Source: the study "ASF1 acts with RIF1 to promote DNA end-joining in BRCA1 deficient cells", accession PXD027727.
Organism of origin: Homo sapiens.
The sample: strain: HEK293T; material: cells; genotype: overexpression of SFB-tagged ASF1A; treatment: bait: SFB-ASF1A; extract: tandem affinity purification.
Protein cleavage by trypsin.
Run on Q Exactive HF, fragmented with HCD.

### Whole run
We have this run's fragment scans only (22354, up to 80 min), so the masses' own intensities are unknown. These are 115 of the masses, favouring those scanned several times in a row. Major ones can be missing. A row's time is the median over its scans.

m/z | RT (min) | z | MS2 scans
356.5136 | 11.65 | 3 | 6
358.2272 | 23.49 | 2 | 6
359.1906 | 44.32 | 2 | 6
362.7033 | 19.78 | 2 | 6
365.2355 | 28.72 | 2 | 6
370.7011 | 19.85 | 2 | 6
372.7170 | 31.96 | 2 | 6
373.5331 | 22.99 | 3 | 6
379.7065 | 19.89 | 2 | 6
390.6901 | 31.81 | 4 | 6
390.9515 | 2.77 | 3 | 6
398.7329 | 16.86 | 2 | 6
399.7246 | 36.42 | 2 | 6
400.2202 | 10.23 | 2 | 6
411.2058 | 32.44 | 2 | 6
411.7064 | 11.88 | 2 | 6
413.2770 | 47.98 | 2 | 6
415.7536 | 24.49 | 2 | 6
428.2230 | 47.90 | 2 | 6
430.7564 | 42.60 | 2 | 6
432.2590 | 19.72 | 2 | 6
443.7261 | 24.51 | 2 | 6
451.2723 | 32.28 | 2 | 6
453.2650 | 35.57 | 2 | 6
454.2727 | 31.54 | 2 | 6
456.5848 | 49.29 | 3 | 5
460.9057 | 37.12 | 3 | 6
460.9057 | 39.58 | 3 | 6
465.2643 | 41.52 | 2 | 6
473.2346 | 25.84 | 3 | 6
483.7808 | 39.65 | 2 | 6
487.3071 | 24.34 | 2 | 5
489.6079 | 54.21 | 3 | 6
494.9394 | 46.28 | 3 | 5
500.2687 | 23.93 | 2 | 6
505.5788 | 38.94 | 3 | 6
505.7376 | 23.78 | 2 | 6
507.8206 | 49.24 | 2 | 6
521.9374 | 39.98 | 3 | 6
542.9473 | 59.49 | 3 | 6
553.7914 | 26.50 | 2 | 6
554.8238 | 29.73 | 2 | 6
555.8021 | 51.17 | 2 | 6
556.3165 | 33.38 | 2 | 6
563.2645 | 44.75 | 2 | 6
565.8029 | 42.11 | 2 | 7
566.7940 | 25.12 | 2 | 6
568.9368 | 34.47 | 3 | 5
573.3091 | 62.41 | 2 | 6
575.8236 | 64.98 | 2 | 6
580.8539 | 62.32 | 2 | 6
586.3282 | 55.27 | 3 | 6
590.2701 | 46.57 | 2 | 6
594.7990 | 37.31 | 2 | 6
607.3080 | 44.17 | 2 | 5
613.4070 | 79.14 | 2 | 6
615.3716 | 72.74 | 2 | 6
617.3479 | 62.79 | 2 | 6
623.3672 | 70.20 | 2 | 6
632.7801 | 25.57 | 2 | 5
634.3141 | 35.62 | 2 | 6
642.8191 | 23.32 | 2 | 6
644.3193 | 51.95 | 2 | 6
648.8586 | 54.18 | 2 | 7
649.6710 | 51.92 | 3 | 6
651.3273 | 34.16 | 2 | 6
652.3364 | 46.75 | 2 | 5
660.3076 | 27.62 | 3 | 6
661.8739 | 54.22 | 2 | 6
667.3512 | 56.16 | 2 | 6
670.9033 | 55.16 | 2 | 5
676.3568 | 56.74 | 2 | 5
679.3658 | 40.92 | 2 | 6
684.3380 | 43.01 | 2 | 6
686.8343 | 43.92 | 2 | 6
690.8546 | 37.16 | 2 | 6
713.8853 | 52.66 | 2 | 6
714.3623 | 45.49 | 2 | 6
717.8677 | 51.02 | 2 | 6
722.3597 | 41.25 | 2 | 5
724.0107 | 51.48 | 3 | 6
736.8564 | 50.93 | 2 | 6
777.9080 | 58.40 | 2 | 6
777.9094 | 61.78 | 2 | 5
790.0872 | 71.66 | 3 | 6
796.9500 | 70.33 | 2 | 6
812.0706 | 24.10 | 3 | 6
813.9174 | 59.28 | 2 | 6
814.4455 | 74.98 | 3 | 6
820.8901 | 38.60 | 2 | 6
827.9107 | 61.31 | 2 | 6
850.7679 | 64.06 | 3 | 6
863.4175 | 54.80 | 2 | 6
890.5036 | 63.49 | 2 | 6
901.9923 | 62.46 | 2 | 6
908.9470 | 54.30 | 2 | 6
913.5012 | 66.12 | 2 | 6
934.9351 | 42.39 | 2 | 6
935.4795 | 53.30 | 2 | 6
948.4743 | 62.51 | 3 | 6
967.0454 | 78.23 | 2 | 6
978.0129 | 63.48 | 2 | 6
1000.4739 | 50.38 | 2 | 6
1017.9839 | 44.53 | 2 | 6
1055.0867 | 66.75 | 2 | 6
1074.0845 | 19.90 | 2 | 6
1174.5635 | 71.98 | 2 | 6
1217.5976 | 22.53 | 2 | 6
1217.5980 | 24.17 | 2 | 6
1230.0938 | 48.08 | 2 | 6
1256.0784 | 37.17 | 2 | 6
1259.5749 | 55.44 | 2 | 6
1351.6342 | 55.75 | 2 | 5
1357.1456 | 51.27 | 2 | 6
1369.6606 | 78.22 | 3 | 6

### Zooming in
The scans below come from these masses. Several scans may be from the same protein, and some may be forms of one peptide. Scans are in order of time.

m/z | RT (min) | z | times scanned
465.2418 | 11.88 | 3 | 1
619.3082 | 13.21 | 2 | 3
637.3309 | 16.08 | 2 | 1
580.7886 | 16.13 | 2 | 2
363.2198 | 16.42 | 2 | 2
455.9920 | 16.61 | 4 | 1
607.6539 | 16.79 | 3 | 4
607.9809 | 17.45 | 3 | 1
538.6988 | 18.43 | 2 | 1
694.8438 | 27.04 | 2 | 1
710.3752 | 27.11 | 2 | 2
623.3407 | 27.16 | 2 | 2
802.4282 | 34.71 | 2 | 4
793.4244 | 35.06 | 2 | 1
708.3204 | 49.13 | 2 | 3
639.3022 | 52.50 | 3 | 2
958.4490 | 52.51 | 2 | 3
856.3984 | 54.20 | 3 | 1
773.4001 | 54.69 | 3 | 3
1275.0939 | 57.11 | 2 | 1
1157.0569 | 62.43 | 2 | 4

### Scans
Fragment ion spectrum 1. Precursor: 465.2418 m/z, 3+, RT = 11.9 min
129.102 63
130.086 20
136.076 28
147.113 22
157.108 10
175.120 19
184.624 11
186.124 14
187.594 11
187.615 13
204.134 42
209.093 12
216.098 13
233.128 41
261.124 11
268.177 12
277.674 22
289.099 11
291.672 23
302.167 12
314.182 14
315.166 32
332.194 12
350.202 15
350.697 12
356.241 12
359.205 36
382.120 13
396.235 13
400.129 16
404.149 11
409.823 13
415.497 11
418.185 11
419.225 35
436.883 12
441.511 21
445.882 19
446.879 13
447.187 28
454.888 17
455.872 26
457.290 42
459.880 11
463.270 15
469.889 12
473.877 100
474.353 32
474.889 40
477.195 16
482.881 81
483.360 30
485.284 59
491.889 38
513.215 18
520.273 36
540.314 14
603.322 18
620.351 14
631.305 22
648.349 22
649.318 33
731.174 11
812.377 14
Peptide matches:
* RKAEPYETSQGK 0.99
Protein: Serine/threonine-protein kinase tousled-like 2 (TLK2, Q86UE8)
Assignments: y1-H2O at 129.102; b4 at 485.284; a4 at 457.290; y2 at 204.134; y5 at 520.273; y4 at 419.225; y6 at 649.318; y3-NH3 at 315.166; immonium Y at 136.076; b5^2+ at 291.672; y1 at 147.113; y6-H2O at 631.305; y1-NH3 at 130.086; y7 at 812.377; y2-H2O at 186.124; y3-H2O at 314.182; b3 at 356.241; y3 at 332.194; b2-NH3 at 268.177

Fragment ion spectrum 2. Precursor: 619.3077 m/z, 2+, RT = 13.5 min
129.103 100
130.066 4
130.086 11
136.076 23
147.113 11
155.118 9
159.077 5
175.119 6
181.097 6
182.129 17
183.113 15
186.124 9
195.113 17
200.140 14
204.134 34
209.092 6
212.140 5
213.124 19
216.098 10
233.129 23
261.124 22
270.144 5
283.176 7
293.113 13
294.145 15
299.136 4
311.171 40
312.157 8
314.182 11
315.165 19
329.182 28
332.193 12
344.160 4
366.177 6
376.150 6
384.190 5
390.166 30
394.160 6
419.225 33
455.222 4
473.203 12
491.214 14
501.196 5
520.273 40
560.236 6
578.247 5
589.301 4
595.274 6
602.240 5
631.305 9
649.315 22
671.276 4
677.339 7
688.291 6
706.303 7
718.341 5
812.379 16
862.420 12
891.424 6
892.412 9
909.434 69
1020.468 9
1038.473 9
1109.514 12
Compared with scan 1, this peptide measures about 156.10 Da lighter. Recurring here: that scan's y1, y2, y3, y4, y5, y6 and y7. Shifted by that mass: that scan's b3 to 200.140 (b2 here), b4 to 329.182 (b3 here).
Peptide matches:
* KAEPYETSQGK 0.99
Protein: Serine/threonine-protein kinase tousled-like 2 (TLK2, Q86UE8)
Assignments: y1-H2O at 129.103; y8 at 909.434; y5 at 520.273; b3-H2O at 311.171; y2 at 204.134; y4 at 419.225; internal EPY at 390.166; b3 at 329.182; internal PY-CO at 233.129; immonium Y at 136.076; internal PY at 261.124; y6 at 649.315; y3-NH3 at 315.165; b2-H2O at 182.129; y7 at 812.379; b2-NH3 at 183.113; b2 at 200.140; internal PYET at 491.214; internal YE at 293.113; y10 at 1109.514; y3 at 332.193; y1-NH3 at 130.086; y3-H2O at 314.182; y1 at 147.113; internal SQ at 216.098; y6-H2O at 631.305; y9-H2O at 1020.468; y2-H2O at 186.124; y8-NH3 at 892.412; y9 at 1038.473; b3-NH3 at 312.157; internal PYETSQ at 706.303; y8-H2O at 891.424; internal YET at 394.160; internal YET-H2O at 376.150; b6 at 718.341; internal PYETS at 578.247; y8^2+ at 455.222; b5 at 589.301

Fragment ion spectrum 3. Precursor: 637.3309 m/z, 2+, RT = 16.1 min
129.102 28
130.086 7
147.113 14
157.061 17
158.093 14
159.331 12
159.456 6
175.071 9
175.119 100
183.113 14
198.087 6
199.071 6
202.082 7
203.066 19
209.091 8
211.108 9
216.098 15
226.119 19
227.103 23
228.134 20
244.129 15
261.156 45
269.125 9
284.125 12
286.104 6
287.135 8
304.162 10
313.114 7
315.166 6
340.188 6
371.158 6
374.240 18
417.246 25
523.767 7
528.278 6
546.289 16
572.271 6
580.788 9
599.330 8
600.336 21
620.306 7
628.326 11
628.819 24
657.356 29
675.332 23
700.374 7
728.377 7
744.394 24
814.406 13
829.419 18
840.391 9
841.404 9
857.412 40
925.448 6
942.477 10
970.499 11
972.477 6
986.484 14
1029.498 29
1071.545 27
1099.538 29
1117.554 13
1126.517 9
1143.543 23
Peptide matches:
* INSQREEIER 0.99
Protein: Serine/threonine-protein kinase tousled-like 2 (TLK2, Q86UE8)
Assignments: y1 at 175.119; b7 at 857.412; b9 at 1099.538; y8-NH3 at 1029.498; a9 at 1071.545; y3 at 417.246; parent-NH3^2+ at 628.819; y5 at 675.332; y9-NH3 at 1143.543; b2 at 228.134; a7 at 829.419; y4 at 546.289; internal SQ at 216.098; y1-NH3 at 158.093; y6-NH3 at 814.406; b8 at 970.499; parent-H2O^2+ at 628.326; y2 at 304.162; b7-NH3 at 840.391; b2-NH3 at 211.108; y9^2+ at 580.788; b5 at 599.330; y2-NH3 at 287.135; b6 at 728.377; y8^2+ at 523.767; internal NS at 202.082; a6 at 700.374; internal SQ-H2O at 198.087; y9-NH3^2+ at 572.271; y4-H2O at 528.278; b3 at 315.166
Likely co-fragmented peptide: SDTNNSGPEINK (2+), giving y1 at 147.113; b2 at 203.066; y2 at 261.156; y3 at 374.240; y5 at 600.336; y6 at 657.356; y7 at 744.394; y9 at 972.477

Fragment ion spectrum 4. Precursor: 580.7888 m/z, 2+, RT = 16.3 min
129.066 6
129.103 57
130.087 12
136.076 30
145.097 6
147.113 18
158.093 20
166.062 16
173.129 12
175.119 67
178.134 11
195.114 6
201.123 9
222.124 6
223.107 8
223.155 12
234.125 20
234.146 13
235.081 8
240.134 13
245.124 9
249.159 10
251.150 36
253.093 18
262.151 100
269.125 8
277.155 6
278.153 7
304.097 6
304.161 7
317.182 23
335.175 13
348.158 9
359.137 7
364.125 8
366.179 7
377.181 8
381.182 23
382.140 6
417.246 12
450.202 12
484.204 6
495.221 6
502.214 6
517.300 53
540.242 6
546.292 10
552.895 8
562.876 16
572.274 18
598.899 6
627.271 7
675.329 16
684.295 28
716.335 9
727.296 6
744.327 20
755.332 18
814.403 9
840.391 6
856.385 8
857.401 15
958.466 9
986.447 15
Relative to scan 3, this peptide measures about 113.08 Da lighter. Recurring here: scan 3's y1, y2, y3, y4 and y5. Moved by the same mass: scan 3's b7 to 744.327 (b6 here), b8 to 857.401 (b7 here), b9 to 986.447 (b8 here).
Peptide matches:
* NSQREEIER 0.99
Protein: Serine/threonine-protein kinase tousled-like 2 (TLK2, Q86UE8)
Assignments: y1 at 175.119; b6 at 744.327; y1-NH3 at 158.093; parent-NH3^2+ at 572.274; y5 at 675.329; b8 at 986.447; b7 at 857.401; y3 at 417.246; y4 at 546.292; a6 at 716.335; y6-NH3 at 814.403; y2 at 304.161; b6-NH3 at 727.296; b7-NH3 at 840.391

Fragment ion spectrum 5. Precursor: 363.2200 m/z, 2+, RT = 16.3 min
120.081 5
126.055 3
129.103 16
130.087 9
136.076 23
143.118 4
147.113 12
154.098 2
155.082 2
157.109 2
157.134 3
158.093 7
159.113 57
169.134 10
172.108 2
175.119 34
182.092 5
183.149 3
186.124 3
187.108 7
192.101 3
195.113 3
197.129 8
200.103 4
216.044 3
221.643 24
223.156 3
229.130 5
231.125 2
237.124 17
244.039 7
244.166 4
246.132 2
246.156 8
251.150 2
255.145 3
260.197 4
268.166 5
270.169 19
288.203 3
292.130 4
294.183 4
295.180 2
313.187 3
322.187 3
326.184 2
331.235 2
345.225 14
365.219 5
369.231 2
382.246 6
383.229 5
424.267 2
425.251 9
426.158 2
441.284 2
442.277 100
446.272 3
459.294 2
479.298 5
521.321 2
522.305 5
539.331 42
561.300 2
Peptide matches:
* SVPPVAR 0.99
Protein: Serine/threonine-protein kinase tousled-like 2 (TLK2, Q86UE8)
Assignments: y4 at 442.277; a2 at 159.113; y5 at 539.331; y1 at 175.119; y4^2+ at 221.643; y5^2+ at 270.169; y3 at 345.225; internal VP-CO at 169.134; y4-NH3 at 425.251; y2 at 246.156; internal VP at 197.129; y1-NH3 at 158.093; b2 at 187.108; y2-NH3 at 229.130; internal PVA at 268.166; y5-NH3 at 522.305; internal PPVA at 365.219; internal VPP at 294.183; internal PP at 195.113; y4-H2O at 424.267; y1-H2O at 157.109

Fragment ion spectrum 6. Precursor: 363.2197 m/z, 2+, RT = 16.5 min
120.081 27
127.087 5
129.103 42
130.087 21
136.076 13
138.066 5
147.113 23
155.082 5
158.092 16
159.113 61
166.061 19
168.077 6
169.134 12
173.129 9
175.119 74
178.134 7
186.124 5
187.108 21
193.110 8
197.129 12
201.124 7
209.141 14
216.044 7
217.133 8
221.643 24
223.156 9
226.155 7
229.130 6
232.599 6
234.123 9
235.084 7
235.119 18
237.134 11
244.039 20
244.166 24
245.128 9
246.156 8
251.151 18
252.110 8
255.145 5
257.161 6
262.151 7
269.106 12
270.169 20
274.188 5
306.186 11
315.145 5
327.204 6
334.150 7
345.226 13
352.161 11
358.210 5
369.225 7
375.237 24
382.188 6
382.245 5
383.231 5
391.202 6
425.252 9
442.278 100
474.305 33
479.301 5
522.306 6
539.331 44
The same precursor as scan 5 and at about the same time. Recurring here: scan 5's b2, y1, y2, y3, y4, y4^2+, y5 and y5^2+.
Peptide matches:
* SVPPVAR 0.98
Protein: Serine/threonine-protein kinase tousled-like 2 (TLK2, Q86UE8)
Assignments: y4 at 442.278; y1 at 175.119; a2 at 159.113; y5 at 539.331; y4^2+ at 221.643; b2 at 187.108; y5^2+ at 270.169; y1-NH3 at 158.092; y3 at 345.226; internal VP at 197.129; internal VP-CO at 169.134; y4-NH3 at 425.252; y2 at 246.156; y2-NH3 at 229.130; y5-NH3 at 522.306

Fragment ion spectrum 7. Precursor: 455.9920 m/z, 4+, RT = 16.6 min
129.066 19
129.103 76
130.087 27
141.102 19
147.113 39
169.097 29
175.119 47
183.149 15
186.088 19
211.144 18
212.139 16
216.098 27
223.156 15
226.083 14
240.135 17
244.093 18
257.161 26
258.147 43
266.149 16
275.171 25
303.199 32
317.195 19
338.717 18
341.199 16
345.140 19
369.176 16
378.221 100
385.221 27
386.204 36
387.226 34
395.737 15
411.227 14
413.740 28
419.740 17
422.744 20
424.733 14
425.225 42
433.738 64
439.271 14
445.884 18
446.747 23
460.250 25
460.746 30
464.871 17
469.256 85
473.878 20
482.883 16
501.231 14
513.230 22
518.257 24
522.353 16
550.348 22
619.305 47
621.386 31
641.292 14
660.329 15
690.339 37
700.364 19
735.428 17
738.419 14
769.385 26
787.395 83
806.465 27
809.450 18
Peptide matches:
* RKPPAMGQAPPATNEQK 0.99
Protein: Serine/threonine-protein kinase tousled-like 2 (TLK2, Q86UE8)
Assignments: b9^2+ at 469.256; y7 at 787.395; y1-H2O at 129.103; b8^2+ at 433.738; y5 at 619.305; y2-NH3 at 258.147; b8-NH3^2+ at 425.225; y1 at 147.113; y6 at 690.339; y3-H2O at 386.204; b9-NH3^2+ at 460.746; internal PA at 169.097; internal TN at 216.098; y1-NH3 at 130.087; y7-H2O at 769.385; y2-H2O at 257.161; y2 at 275.171; b9-H2O^2+ at 460.250; y4 at 518.257; b5 at 550.348; internal PATNE at 513.230; internal GQ at 186.088; internal PA-CO at 141.102; internal TNE at 345.140; b14-H2O^2+ at 700.364; internal NE at 244.093; internal PPA at 266.149; b6^2+ at 341.199; a5 at 522.353; internal PATNEQ at 641.292; internal NE-H2O at 226.083; y4-NH3 at 501.231; b8-H2O^2+ at 424.733; b7 at 738.419

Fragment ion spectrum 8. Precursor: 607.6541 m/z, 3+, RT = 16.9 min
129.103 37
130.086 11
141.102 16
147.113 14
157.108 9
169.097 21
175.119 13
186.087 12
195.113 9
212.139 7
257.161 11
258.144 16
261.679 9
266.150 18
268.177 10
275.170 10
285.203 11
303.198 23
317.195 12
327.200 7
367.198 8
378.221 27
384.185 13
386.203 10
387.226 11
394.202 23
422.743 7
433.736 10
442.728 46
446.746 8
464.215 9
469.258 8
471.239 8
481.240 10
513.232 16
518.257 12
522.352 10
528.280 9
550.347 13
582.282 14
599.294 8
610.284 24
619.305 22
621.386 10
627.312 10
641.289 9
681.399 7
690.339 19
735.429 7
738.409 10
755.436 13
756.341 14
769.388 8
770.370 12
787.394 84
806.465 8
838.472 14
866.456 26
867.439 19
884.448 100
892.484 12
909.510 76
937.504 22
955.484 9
Same neutral mass as scan 7, in a different charge state and at about the same time. Shared peaks include that scan's b8^2+, b9^2+, y1, y2, y4, y5, y6 and y7.
Peptide matches:
* RKPPAMGQAPPATNEQK 0.99
Protein: Serine/threonine-protein kinase tousled-like 2 (TLK2, Q86UE8)
Assignments: y8 at 884.448; y7 at 787.394; a9 at 909.510; y8^2+ at 442.728; y1-H2O at 129.103; internal PPATNE at 610.284; y7^2+ at 394.202; y5 at 619.305; b9 at 937.504; internal PA at 169.097; y6 at 690.339; internal PPA at 266.150; internal PATNE at 513.232; internal PA-CO at 141.102; y2-NH3 at 258.144; y1 at 147.113; internal PATN at 384.185; b5 at 550.347; internal GQ at 186.087; y7-NH3 at 770.370; y4 at 518.257; y1-NH3 at 130.086; b2 at 285.203; y2-H2O at 257.161; y2 at 275.170; a5 at 522.352; b7 at 738.409; b8^2+ at 433.736; b2-NH3 at 268.177; internal PPATN at 481.240; y3-H2O at 386.203; internal PP at 195.113; internal PATNEQ at 641.289; y9 at 955.484; b9^2+ at 469.258; internal PPAT at 367.198; y7-H2O at 769.388

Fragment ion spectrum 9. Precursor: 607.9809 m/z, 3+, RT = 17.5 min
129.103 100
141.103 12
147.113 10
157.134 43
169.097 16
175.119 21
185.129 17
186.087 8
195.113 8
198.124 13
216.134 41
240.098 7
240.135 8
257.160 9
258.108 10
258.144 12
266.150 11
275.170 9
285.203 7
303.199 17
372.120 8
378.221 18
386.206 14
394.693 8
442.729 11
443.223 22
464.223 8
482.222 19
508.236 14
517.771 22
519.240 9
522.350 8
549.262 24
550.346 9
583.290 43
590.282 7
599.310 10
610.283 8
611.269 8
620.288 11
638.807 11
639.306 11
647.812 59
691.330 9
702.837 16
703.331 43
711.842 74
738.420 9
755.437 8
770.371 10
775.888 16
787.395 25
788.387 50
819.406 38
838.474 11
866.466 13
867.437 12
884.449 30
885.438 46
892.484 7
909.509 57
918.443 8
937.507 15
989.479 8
Against scan 8, this peptide measures about 0.98 Da heavier. Recurring here: that scan's b2, b5, b9, y1 and y2. Moved by the same mass, divided by the ion's charge: that scan's y4 to 519.240, y5 to 620.288, y6 to 691.330, y7 to 788.387, y7^2+ to 394.693.
Peptide matches:
* RKPPAMGQAPPATN[Deamidated]EQK 0.98
Protein: Serine/threonine-protein kinase tousled-like 2 (TLK2, Q86UE8)
Assignments: y1-H2O at 129.103; y14-H2O^2+ at 711.842; a9 at 909.509; y7 at 788.387; y8 at 885.438; y8^2+ at 443.223; internal PPATN[Deamidated] at 482.222; b9 at 937.507; y3-H2O at 386.206; b8 at 866.466; y2-NH3 at 258.144; internal PPA at 266.150; a8 at 838.474; y5 at 620.288; y1 at 147.113; y7-H2O at 770.371; b5 at 550.346; y6 at 691.330; y2-H2O at 257.160; y4 at 519.240; y2 at 275.170; y7^2+ at 394.693; internal PPATN[Deamidated]E at 611.269; a5 at 522.350; b2 at 285.203

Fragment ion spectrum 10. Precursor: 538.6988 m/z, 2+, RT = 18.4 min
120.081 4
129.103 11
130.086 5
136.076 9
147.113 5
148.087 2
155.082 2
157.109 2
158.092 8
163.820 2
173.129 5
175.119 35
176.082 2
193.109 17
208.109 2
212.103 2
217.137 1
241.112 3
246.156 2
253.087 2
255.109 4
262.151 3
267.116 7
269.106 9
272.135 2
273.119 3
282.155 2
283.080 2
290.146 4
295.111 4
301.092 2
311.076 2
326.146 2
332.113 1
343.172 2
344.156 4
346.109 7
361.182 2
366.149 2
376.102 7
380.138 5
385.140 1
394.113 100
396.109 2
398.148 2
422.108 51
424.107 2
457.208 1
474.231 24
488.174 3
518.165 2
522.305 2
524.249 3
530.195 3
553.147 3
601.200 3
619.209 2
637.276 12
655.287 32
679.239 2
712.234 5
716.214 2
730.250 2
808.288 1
Peptide matches: none found

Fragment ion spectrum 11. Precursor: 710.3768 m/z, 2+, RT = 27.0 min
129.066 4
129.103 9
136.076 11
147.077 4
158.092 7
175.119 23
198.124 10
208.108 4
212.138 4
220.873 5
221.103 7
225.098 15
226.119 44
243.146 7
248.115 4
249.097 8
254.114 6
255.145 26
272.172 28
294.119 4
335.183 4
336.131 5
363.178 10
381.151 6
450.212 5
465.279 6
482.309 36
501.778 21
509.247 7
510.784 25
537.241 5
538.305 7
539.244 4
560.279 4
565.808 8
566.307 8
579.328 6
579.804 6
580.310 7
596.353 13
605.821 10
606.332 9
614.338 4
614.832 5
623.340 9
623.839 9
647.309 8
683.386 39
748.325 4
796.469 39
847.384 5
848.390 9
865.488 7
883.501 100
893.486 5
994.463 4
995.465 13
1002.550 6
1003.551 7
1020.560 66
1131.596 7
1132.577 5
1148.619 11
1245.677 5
Peptide matches:
* SSPQHSLSNPLPR 0.90
Protein: Serine/threonine-protein kinase tousled-like 2 (TLK2, Q86UE8)
Assignments: y8 at 883.501; y9 at 1020.560; internal PQ at 226.119; y6 at 683.386; y7 at 796.469; y4 at 482.309; y2 at 272.172; y2-NH3 at 255.145; y9^2+ at 510.784; y1 at 175.119; y9-H2O^2+ at 501.778; internal HS at 225.098; y5 at 596.353; y10 at 1148.619; internal PQ-CO at 198.124; internal PQH at 363.178; y11^2+ iso1 at 623.839; y11^2+ at 623.340; y10-H2O^2+ iso1 at 566.307; y10-H2O^2+ at 565.808; b10-H2O^2+ at 509.247; y8-H2O at 865.488; y10-NH3 at 1131.596; y9-H2O iso1 at 1003.551; y1-NH3 at 158.092; y9-H2O at 1002.550; y5-NH3 at 579.328; b3-H2O at 254.114; y4-NH3 at 465.279; internal SPQH at 450.212; y11-NH3^2+ at 614.832; b5 at 537.241; y11 at 1245.677; a2 at 147.077; y11-H2O^2+ at 614.338

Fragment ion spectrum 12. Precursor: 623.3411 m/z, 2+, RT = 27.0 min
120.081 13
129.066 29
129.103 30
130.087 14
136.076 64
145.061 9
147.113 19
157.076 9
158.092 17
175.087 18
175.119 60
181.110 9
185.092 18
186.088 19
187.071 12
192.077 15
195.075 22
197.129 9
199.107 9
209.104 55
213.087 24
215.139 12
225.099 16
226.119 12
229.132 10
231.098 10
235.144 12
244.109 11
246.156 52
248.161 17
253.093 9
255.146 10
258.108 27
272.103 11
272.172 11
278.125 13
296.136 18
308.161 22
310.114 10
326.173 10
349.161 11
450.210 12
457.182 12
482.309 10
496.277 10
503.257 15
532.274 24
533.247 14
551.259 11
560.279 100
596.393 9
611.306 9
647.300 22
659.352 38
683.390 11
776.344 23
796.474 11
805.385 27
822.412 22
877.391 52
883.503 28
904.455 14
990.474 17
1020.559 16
Compared with scan 11, this peptide measures about 174.07 Da lighter. Recurring here: scan 11's y1, y2, y4, y6, y7, y8 and y9.
Peptide matches:
* PQHSLSNPLPR 0.99
Protein: Serine/threonine-protein kinase tousled-like 2 (TLK2, Q86UE8)
Assignments: y1 at 175.119; y8 at 883.503; y1-NH3 at 158.092; y9 at 1020.559; b2 at 226.119; b4 at 450.210; y7 at 796.474; y2 at 272.172; y6 at 683.390; y2-NH3 at 255.146; y4 at 482.309

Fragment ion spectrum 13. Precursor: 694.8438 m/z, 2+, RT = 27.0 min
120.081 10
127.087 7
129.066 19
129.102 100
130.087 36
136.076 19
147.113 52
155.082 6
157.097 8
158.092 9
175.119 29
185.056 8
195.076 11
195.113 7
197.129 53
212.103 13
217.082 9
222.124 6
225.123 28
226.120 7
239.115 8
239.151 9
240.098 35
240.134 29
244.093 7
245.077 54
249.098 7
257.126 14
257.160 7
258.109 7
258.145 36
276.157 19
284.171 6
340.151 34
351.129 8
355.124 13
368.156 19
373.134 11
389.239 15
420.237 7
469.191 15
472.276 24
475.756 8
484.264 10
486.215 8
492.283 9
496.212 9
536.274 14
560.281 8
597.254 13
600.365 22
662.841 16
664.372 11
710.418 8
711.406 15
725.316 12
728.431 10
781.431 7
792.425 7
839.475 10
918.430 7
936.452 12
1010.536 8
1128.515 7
Peptide matches:
* [Gln->pyro-Glu]-QIDEQQKM[Oxidation]LEK 0.99
Protein: Serine/threonine-protein kinase tousled-like 2 (TLK2, Q86UE8)
Assignments: y1-H2O at 129.102; a2 at 197.129; y1 at 147.113; y1-NH3 at 130.087; y2-H2O at 258.145; b3 at 340.151; b2 at 225.123; y4-CH4SO at 472.276; y2 at 276.157; parent-CH4SO^2+ at 662.841; b4 at 469.191; y3 at 389.239; y4 at 536.274; internal DEQ-H2O at 355.124; b5 at 597.254; b6 at 725.316; y5 at 664.372; internal DEQ at 373.134; y6-CH4SO at 728.431; y6 at 792.425

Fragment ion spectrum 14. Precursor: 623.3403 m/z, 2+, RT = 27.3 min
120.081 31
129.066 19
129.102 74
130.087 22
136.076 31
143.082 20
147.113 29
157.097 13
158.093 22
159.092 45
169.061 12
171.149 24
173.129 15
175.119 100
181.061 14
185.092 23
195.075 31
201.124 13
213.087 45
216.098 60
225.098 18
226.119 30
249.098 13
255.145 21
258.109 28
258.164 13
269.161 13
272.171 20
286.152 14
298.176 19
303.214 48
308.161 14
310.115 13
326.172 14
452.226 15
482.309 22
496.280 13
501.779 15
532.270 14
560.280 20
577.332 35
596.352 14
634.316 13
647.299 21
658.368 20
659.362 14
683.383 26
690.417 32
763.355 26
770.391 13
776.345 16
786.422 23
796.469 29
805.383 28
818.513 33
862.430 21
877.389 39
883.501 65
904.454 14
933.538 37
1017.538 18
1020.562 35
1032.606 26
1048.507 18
The same precursor as scan 12 and at about the same time. Shared peaks include scan 12's b2, y1, y2, y4, y6, y7, y8 and y9.
Peptide matches:
* PQHSLSNPLPR 0.99
Protein: Serine/threonine-protein kinase tousled-like 2 (TLK2, Q86UE8)
Assignments: y1 at 175.119; y8 at 883.501; y9 at 1020.562; b2 at 226.119; y7 at 796.469; y6 at 683.383; y1-NH3 at 158.093; y4 at 482.309; y2-NH3 at 255.145; y2 at 272.171; y9-H2O^2+ at 501.779; y5 at 596.352

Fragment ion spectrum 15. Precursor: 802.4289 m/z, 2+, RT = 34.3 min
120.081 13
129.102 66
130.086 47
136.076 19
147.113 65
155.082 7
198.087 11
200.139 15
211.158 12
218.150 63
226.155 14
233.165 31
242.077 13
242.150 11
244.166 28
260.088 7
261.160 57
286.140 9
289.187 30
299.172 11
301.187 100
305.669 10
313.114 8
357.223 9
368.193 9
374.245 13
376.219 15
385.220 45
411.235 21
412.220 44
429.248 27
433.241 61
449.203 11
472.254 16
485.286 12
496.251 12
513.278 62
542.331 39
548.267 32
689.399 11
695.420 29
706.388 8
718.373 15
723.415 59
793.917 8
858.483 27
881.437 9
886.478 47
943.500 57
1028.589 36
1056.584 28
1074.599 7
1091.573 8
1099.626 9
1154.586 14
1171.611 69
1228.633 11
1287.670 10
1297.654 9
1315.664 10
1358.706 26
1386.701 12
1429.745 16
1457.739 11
Peptide matches:
* RVEQPLYGLDGSAAK 0.99
Protein: Serine/threonine-protein kinase tousled-like 2 (TLK2, Q86UE8)
Assignments: b10 at 1171.611; y1-H2O at 129.102; y1 at 147.113; y2 at 218.150; b4 at 513.278; y5 at 433.241; b6 at 723.415; b8 at 943.500; b7 at 886.478; y1-NH3 at 130.086; b3 at 385.220; a9 at 1028.589; y6 at 548.267; y3 at 289.187; a6 at 695.420; b9 at 1056.584; a7 at 858.483; a13 at 1358.706; immonium Y at 136.076; y14-H2O at 1429.745; b8^2+ at 472.254; y2-H2O at 200.139; y8 at 718.373; y4 at 376.219; b10-NH3 at 1154.586; internal DGS-H2O at 242.077; a4 at 485.286; b4-NH3 at 496.251; b13 at 1386.701; internal YGLD at 449.203; b14 at 1457.739; b11 at 1228.633; b12 at 1315.664; a12 at 1287.670; b3-NH3 at 368.193; y9 at 881.437; internal GLD at 286.140; a3 at 357.223; b12-H2O at 1297.654; b6-NH3 at 706.388; parent-NH3^2+ at 793.917; y11 at 1091.573; internal DGS at 260.088

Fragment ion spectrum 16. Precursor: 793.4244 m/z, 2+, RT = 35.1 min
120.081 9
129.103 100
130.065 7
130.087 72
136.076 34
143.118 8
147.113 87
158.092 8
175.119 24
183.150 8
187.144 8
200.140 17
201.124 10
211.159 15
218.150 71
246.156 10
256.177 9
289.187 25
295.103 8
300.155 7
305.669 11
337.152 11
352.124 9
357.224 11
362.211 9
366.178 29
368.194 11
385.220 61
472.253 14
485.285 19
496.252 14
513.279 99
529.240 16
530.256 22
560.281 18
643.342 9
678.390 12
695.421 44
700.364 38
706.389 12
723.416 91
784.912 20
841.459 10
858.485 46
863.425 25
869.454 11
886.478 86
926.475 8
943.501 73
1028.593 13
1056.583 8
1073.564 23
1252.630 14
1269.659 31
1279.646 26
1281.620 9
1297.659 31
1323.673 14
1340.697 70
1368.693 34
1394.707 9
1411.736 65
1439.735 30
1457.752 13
Relative to scan 15, the neutral mass is about 18.01 Da lighter. The peaks in common include scan 15's b6, b7, b8, b8^2+, b9, y1, y2 and y3. Moved by the same mass: that scan's b12 to 1297.659, b13 to 1368.693, b14 to 1439.735, y6 to 530.256, y8 to 700.364.
Peptide matches:
* RVEQPLYGLD[Dehydrated]GSAAK 0.55
* RVEQPLYGLDGS[Dehydrated]AAK 0.30
Same sequence; the site is what is uncertain.
Protein: Serine/threonine-protein kinase tousled-like 2 (TLK2, Q86UE8)
Assignments, taking the likeliest candidate: y1-H2O at 129.103; b4 at 513.279; b6 at 723.416; y1 at 147.113; b7 at 886.478; b8 at 943.501; y1-NH3 at 130.087; y2 at 218.150; a13 at 1340.697; y14-H2O at 1411.736; b3 at 385.220; a7 at 858.485; a6 at 695.421; y8 at 700.364; b13 at 1368.693; immonium Y at 136.076; b12 at 1297.659; a12 at 1269.659; b14 at 1439.735; b12-H2O at 1279.646; y3 at 289.187; y9 at 863.425; y11 at 1073.564; y6 at 530.256; parent-NH3^2+ at 784.912; a4 at 485.285; y2-H2O at 200.140; b8^2+ at 472.253; b4-NH3 at 496.252; a9 at 1028.593; b6-NH3 at 706.389; b7-NH3 at 869.454; a3 at 357.224; b3-NH3 at 368.194; y2-NH3 at 201.124; y7 at 643.342; b2 at 256.177; b9 at 1056.583; b8-NH3 at 926.475

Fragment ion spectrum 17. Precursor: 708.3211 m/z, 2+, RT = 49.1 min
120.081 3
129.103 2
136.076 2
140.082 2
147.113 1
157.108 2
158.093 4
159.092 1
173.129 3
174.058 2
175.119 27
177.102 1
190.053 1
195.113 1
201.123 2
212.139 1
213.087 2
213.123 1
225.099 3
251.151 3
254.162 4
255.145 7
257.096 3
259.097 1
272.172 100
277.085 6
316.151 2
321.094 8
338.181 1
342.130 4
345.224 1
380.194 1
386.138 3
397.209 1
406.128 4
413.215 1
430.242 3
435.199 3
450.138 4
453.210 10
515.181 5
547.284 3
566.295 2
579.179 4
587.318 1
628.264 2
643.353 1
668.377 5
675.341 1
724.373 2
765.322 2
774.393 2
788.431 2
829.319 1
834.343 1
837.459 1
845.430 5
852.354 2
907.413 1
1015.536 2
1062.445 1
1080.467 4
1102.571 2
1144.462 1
Peptide matches:
* [Acetyl]-M[Oxidation]MEELHSLDPR 0.60
* [Acetyl]-MM[Oxidation]EELHSLDPR 0.35
Same sequence; the site is what is uncertain.
Protein: Serine/threonine-protein kinase tousled-like 2 (TLK2, Q86UE8)
Assignments, taking the likeliest candidate: y2 at 272.172; y1 at 175.119; internal HSLD at 453.210; b2 at 321.094; y2-NH3 at 255.145; b4-CH4SO at 515.181; b4 at 579.179; b3 at 450.138; y2-H2O at 254.162; b9-CH4SO at 1080.467; y1-NH3 at 158.093; internal SL-CO at 173.129; b3-CH4SO at 386.138; internal HS at 225.099; b2-CH4SO at 257.096; internal LH at 251.151; b6-CH4SO at 765.322; internal DP at 213.087; y6 at 724.373; b7-CH4SO at 852.354; b5-CH4SO at 628.264; internal SLD at 316.151; internal SL at 201.123; y1-H2O at 157.108; internal LHS at 338.181; b6 at 829.319; b1 at 190.053; b9 at 1144.462; y5 at 587.318; y7 at 837.459; internal ELH at 380.194

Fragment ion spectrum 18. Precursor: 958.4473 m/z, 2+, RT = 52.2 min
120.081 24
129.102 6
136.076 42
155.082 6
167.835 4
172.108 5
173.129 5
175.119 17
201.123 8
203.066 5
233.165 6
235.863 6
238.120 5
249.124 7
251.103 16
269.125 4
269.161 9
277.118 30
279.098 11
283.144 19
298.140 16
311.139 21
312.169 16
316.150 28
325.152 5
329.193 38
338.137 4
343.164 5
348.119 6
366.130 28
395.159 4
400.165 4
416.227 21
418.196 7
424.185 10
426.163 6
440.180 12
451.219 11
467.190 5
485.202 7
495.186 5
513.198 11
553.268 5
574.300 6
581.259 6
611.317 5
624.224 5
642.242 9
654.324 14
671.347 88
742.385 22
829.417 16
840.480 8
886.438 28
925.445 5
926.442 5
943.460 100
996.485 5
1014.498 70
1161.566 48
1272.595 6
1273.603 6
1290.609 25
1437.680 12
Peptide matches:
* ISDYFEFAGGSAPGTSPGR 0.99
Protein: Serine/threonine-protein kinase tousled-like 2 (TLK2, Q86UE8)
Assignments: y11 at 943.460; y7 at 671.347; y12 at 1014.498; y13 at 1161.566; immonium Y at 136.076; y3 at 329.193; internal FE at 277.118; b3 at 316.150; y10 at 886.438; internal SDY at 366.130; y14 at 1290.609; immonium F at 120.081; y8 at 742.385; y4 at 416.227; internal YF at 311.139; internal YF-CO at 283.144; y1 at 175.119; b3-H2O at 298.140; y9 at 829.417; y3-NH3 at 312.169; internal DY-CO at 251.103; y7-NH3 at 654.324; y15 at 1437.680; internal YFE at 440.180; internal DY at 279.098; internal SDYF at 513.198; internal FEF at 424.185; b2 at 201.123; internal FE-CO at 249.124; internal DYF at 426.163; internal SDY-H2O at 348.119; internal PG at 155.082; y6 at 574.300; y14-H2O iso1 at 1273.603; y14-H2O at 1272.595; y11-NH3 at 926.442; y11-H2O at 925.445; y12-H2O at 996.485; a2 at 173.129; internal SD at 203.066; internal PGTS at 343.164

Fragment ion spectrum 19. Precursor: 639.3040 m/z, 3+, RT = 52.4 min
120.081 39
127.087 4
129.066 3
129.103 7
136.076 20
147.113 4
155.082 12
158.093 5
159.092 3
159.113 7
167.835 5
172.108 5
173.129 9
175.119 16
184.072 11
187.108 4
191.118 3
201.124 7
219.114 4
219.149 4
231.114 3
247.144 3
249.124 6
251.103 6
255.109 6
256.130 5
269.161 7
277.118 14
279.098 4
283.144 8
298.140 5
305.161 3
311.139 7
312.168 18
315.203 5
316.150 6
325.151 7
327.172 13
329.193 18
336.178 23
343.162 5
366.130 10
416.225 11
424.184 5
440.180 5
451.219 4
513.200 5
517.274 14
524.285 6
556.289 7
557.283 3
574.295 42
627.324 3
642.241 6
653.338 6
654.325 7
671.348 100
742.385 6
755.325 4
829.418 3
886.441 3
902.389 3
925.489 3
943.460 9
Same neutral mass as scan 18, at another charge and at about the same time. Shared peaks include scan 18's y3, y4, y6, y7, y8, y9, y10 and y11.
Peptide matches:
* ISDYFEFAGGSAPGTSPGR 0.99
Protein: Serine/threonine-protein kinase tousled-like 2 (TLK2, Q86UE8)
Assignments: y7 at 671.348; y6 at 574.295; immonium F at 120.081; y7^2+ at 336.178; immonium Y at 136.076; y3 at 329.193; y3-NH3 at 312.168; y1 at 175.119; internal FE at 277.118; y5 at 517.274; y7-H2O^2+ at 327.172; internal PG at 155.082; y4 at 416.225; internal SDY at 366.130; y11 at 943.460; a2 at 173.129; internal YF-CO at 283.144; internal YF at 311.139; y6-H2O at 556.289; y7-NH3 at 654.325; b2 at 201.124; b3 at 316.150; y7-H2O at 653.338; internal FE-CO at 249.124; internal DY-CO at 251.103; y8 at 742.385; internal SAP at 256.130; internal YFE at 440.180; internal SDYF at 513.200; y1-NH3 at 158.093; b3-H2O at 298.140; internal FEF at 424.184; internal PGTS at 343.162; internal PG-CO at 127.087; b6 at 755.325; internal DY at 279.098; internal FA at 219.114; y9 at 829.418; internal AG at 129.066; b7 at 902.389; y10 at 886.441; internal FA-CO at 191.118

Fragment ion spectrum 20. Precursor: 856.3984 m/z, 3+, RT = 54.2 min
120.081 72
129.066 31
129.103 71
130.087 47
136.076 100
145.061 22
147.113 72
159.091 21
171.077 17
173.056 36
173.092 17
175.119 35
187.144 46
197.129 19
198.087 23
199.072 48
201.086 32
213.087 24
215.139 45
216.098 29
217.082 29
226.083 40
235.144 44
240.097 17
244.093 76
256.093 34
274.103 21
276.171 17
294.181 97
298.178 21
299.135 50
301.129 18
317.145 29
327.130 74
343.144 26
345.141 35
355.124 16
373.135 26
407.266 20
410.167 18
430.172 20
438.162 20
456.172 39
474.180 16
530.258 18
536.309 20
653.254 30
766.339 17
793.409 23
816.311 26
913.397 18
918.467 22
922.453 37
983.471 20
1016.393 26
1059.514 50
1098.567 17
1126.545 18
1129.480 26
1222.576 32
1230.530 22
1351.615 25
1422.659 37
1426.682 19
Peptide matches:
* TN[Deamidated]GAENETLTLAEYHEQEEIFK 0.95
Protein: a variant or close relative of Serine/threonine-protein kinase tousled-like 2 (TLK2, Q86UE8)
Assignments: immonium Y at 136.076; y2 at 294.181; internal EN at 244.093; b4-H2O at 327.130; y1 at 147.113; immonium F at 120.081; y1-H2O at 129.103; y8 at 1059.514; b2-H2O at 199.072; y1-NH3 at 130.087; internal TL-CO at 187.144; internal TL at 215.139; internal EN-H2O at 226.083; b5-H2O at 456.172; y11 at 1422.659; y7 at 922.453; internal N[Deamidated]G at 173.056; b4 at 345.141; b3-H2O at 256.093; y9 at 1222.576; internal AE at 201.086; internal GA at 129.066; internal EN-CO at 216.098; a4 at 317.145; b2 at 217.082; internal ENE at 373.135; y10 at 1351.615; y6 at 793.409; internal N[Deamidated]G-CO at 145.061; b3 at 274.103; y3 at 407.266; y4 at 536.309; internal EYH at 430.172; internal TL-H2O at 197.129; y8^2+ at 530.258; internal YH at 301.129; b9-H2O at 913.397; internal AE-CO at 173.092; y2-H2O at 276.171; b5 at 474.180; internal ENE-H2O at 355.124

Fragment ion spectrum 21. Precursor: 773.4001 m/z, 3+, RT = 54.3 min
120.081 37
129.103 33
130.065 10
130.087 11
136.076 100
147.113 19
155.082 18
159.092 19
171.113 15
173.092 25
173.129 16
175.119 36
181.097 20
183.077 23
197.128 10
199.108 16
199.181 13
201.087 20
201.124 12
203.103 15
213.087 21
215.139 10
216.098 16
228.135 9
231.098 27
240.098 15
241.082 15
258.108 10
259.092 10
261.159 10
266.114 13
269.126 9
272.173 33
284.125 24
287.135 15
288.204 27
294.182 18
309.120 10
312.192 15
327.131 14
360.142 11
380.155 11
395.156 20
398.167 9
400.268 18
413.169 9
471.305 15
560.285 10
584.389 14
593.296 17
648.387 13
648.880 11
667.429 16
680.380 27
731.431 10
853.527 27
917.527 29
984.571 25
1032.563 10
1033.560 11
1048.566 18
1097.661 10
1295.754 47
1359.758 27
Peptide matches:
* EATEEQSALPTLMSVM[Oxidation]LAKPR 0.99
Protein: Serine/threonine-protein kinase tousled-like 2 (TLK2, Q86UE8)
Assignments: y12-CH4SO at 1295.754; y1 at 175.119; y2 at 272.173; y8 at 917.527; y8-CH4SO at 853.527; y12^2+ at 680.380; y12 at 1359.758; y9-CH4SO at 984.571; a2 at 173.092; b3-H2O at 284.125; b2-H2O at 183.077; b2 at 201.087; internal LPT-H2O at 294.182; y9 at 1048.566; y3 at 400.268; y6-CH4SO at 667.429; internal QSA at 287.135; y4 at 471.305; internal LPT at 312.192; y5 at 584.389; internal TEE at 360.142; y6 at 731.431; b4-H2O at 413.169; internal QSA-H2O at 269.126

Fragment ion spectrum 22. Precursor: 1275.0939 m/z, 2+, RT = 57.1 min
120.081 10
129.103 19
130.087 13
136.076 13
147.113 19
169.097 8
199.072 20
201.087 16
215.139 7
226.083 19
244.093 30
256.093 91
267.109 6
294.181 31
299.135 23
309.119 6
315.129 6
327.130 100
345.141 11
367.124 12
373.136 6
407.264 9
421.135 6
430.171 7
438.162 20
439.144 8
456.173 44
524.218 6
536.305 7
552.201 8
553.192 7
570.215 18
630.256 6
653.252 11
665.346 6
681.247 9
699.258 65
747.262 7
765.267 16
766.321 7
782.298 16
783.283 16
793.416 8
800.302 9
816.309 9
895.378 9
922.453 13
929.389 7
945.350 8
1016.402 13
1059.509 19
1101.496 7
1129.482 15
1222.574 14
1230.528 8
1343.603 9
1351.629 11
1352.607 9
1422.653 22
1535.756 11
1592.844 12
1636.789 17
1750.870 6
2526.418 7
Against scan 20, this peptide measures about 18.00 Da lighter. Shared peaks include that scan's y3, y4, y6, y7, y8, y9, y10 and y11. Shifted by that mass: that scan's b5 to 456.173.
Peptide matches:
* TN[Ammonia-loss]GAENETLTLAEYHEQEEIFK 0.75
Protein: a variant or close relative of Serine/threonine-protein kinase tousled-like 2 (TLK2, Q86UE8), if the peptide is right
Assignments: b4 at 327.130; b3 at 256.093; b7 at 699.258; b5 at 456.173; y2 at 294.181; internal EN at 244.093; a4 at 299.135; y11 at 1422.653; b2 at 199.072; b5-H2O at 438.162; y8 at 1059.509; y1-H2O at 129.103; y1 at 147.113; internal N[Ammonia-loss]GA at 226.083; b6 at 570.215; y13 at 1636.789; b8-NH3 at 783.283; b8-H2O at 782.298; internal AE at 201.087; y9 at 1222.574; y1-NH3 at 130.087; y7 at 922.453; immonium Y at 136.076; internal NET at 345.141; y10 at 1351.629; immonium F at 120.081; b8 at 800.302; b7-H2O at 681.247; y3 at 407.264; b9-H2O at 895.378; b6-H2O at 552.201; y6 at 793.416; b5-NH3 at 439.144; y4 at 536.305; internal TL at 215.139; b6-NH3 at 553.192; internal EYH at 430.171; y5 at 665.346; internal HE at 267.109; internal ENE at 373.136; b4-H2O at 309.119; internal AEN at 315.129

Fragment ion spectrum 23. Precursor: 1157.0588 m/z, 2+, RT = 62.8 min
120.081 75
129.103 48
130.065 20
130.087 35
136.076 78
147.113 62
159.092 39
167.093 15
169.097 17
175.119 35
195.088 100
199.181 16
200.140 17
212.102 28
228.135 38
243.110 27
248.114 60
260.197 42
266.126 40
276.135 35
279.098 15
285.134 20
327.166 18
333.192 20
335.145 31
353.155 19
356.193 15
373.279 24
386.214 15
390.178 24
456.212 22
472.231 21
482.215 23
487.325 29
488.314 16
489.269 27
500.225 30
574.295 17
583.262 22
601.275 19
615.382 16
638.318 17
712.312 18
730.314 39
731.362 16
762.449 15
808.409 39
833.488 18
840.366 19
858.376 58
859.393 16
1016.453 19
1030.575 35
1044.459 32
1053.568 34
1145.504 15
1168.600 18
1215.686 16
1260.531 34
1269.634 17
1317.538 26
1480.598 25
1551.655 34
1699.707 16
Peptide matches:
* HGASFTEQWTDGYAFQNLIK 0.99
Protein: Serine/threonine-protein kinase tousled-like 2 (TLK2, Q86UE8)
Assignments: b2 at 195.088; immonium Y at 136.076; immonium F at 120.081; y1 at 147.113; b3-H2O at 248.114; b8 at 858.376; y1-H2O at 129.103; y2 at 260.197; b3 at 266.126; immonium W at 159.092; b7 at 730.314; internal NL at 228.135; internal FQ at 276.135; y1-NH3 at 130.087; b14 at 1551.655; y9 at 1053.568; b11 at 1260.531; b9 at 1044.459; b4-H2O at 335.145; b5 at 500.225; y4 at 487.325; internal QN at 243.110; b12 at 1317.538; b13 at 1480.598; y3 at 373.279; internal FQN at 390.178; b5-H2O at 482.215; b6-H2O at 583.262; a5 at 472.231; b4 at 353.155; b8-H2O at 840.366; a9 at 1016.453; b6 at 601.275; y10 at 1168.600; y7 at 833.488; b7-H2O at 712.312; internal NL-CO at 200.140; y11 at 1269.634; y5 at 615.382; y6 at 762.449; a2 at 167.093; internal QNL at 356.193; b10 at 1145.504

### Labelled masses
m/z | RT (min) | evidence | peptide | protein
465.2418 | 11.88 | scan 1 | RKAEPYETSQGK | TLK2
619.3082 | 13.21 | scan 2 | KAEPYETSQGK | TLK2
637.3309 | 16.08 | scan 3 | INSQREEIER | TLK2
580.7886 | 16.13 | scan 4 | NSQREEIER | TLK2
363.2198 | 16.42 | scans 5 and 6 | SVPPVAR | TLK2
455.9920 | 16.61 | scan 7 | RKPPAMGQAPPATNEQK | TLK2
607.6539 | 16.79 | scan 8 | RKPPAMGQAPPATNEQK | TLK2
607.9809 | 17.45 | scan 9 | RKPPAMGQAPPATN[Deamidated]EQK | TLK2
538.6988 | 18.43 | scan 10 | no label | -
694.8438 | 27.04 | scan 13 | [Gln->pyro-Glu]-QIDEQQKM[Oxidation]LEK | TLK2
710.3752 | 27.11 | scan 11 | SSPQHSLSNPLPR | TLK2
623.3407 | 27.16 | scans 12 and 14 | PQHSLSNPLPR | TLK2
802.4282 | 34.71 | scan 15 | RVEQPLYGLDGSAAK | TLK2
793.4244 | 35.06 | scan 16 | RVEQPLYGLD[Dehydrated]GSAAK (site uncertain) | TLK2
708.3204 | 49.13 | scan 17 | [Acetyl]-M[Oxidation]MEELHSLDPR (site uncertain) | TLK2
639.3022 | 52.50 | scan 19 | ISDYFEFAGGSAPGTSPGR | TLK2
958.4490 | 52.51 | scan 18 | ISDYFEFAGGSAPGTSPGR | TLK2
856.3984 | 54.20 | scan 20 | TN[Deamidated]GAENETLTLAEYHEQEEIFK | a variant or close relative of TLK2
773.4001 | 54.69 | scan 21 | EATEEQSALPTLMSVM[Oxidation]LAKPR | TLK2
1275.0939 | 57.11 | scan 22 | TN[Ammonia-loss]GAENETLTLAEYHEQEEIFK (uncertain) | a variant or close relative of TLK2, if the peptide is right
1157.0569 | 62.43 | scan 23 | HGASFTEQWTDGYAFQNLIK | TLK2

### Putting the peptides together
- Scans 1, 2, 3, 4, 5, 6, 7, 8, 9, 11, 12, 13, 14, 15, 16, 17, 18, 19, 20, 21 and 23: 15 peptides of Serine/threonine-protein kinase tousled-like 2 (TLK2, Q86UE8) or of its close relatives. Scan 22 may belong here too.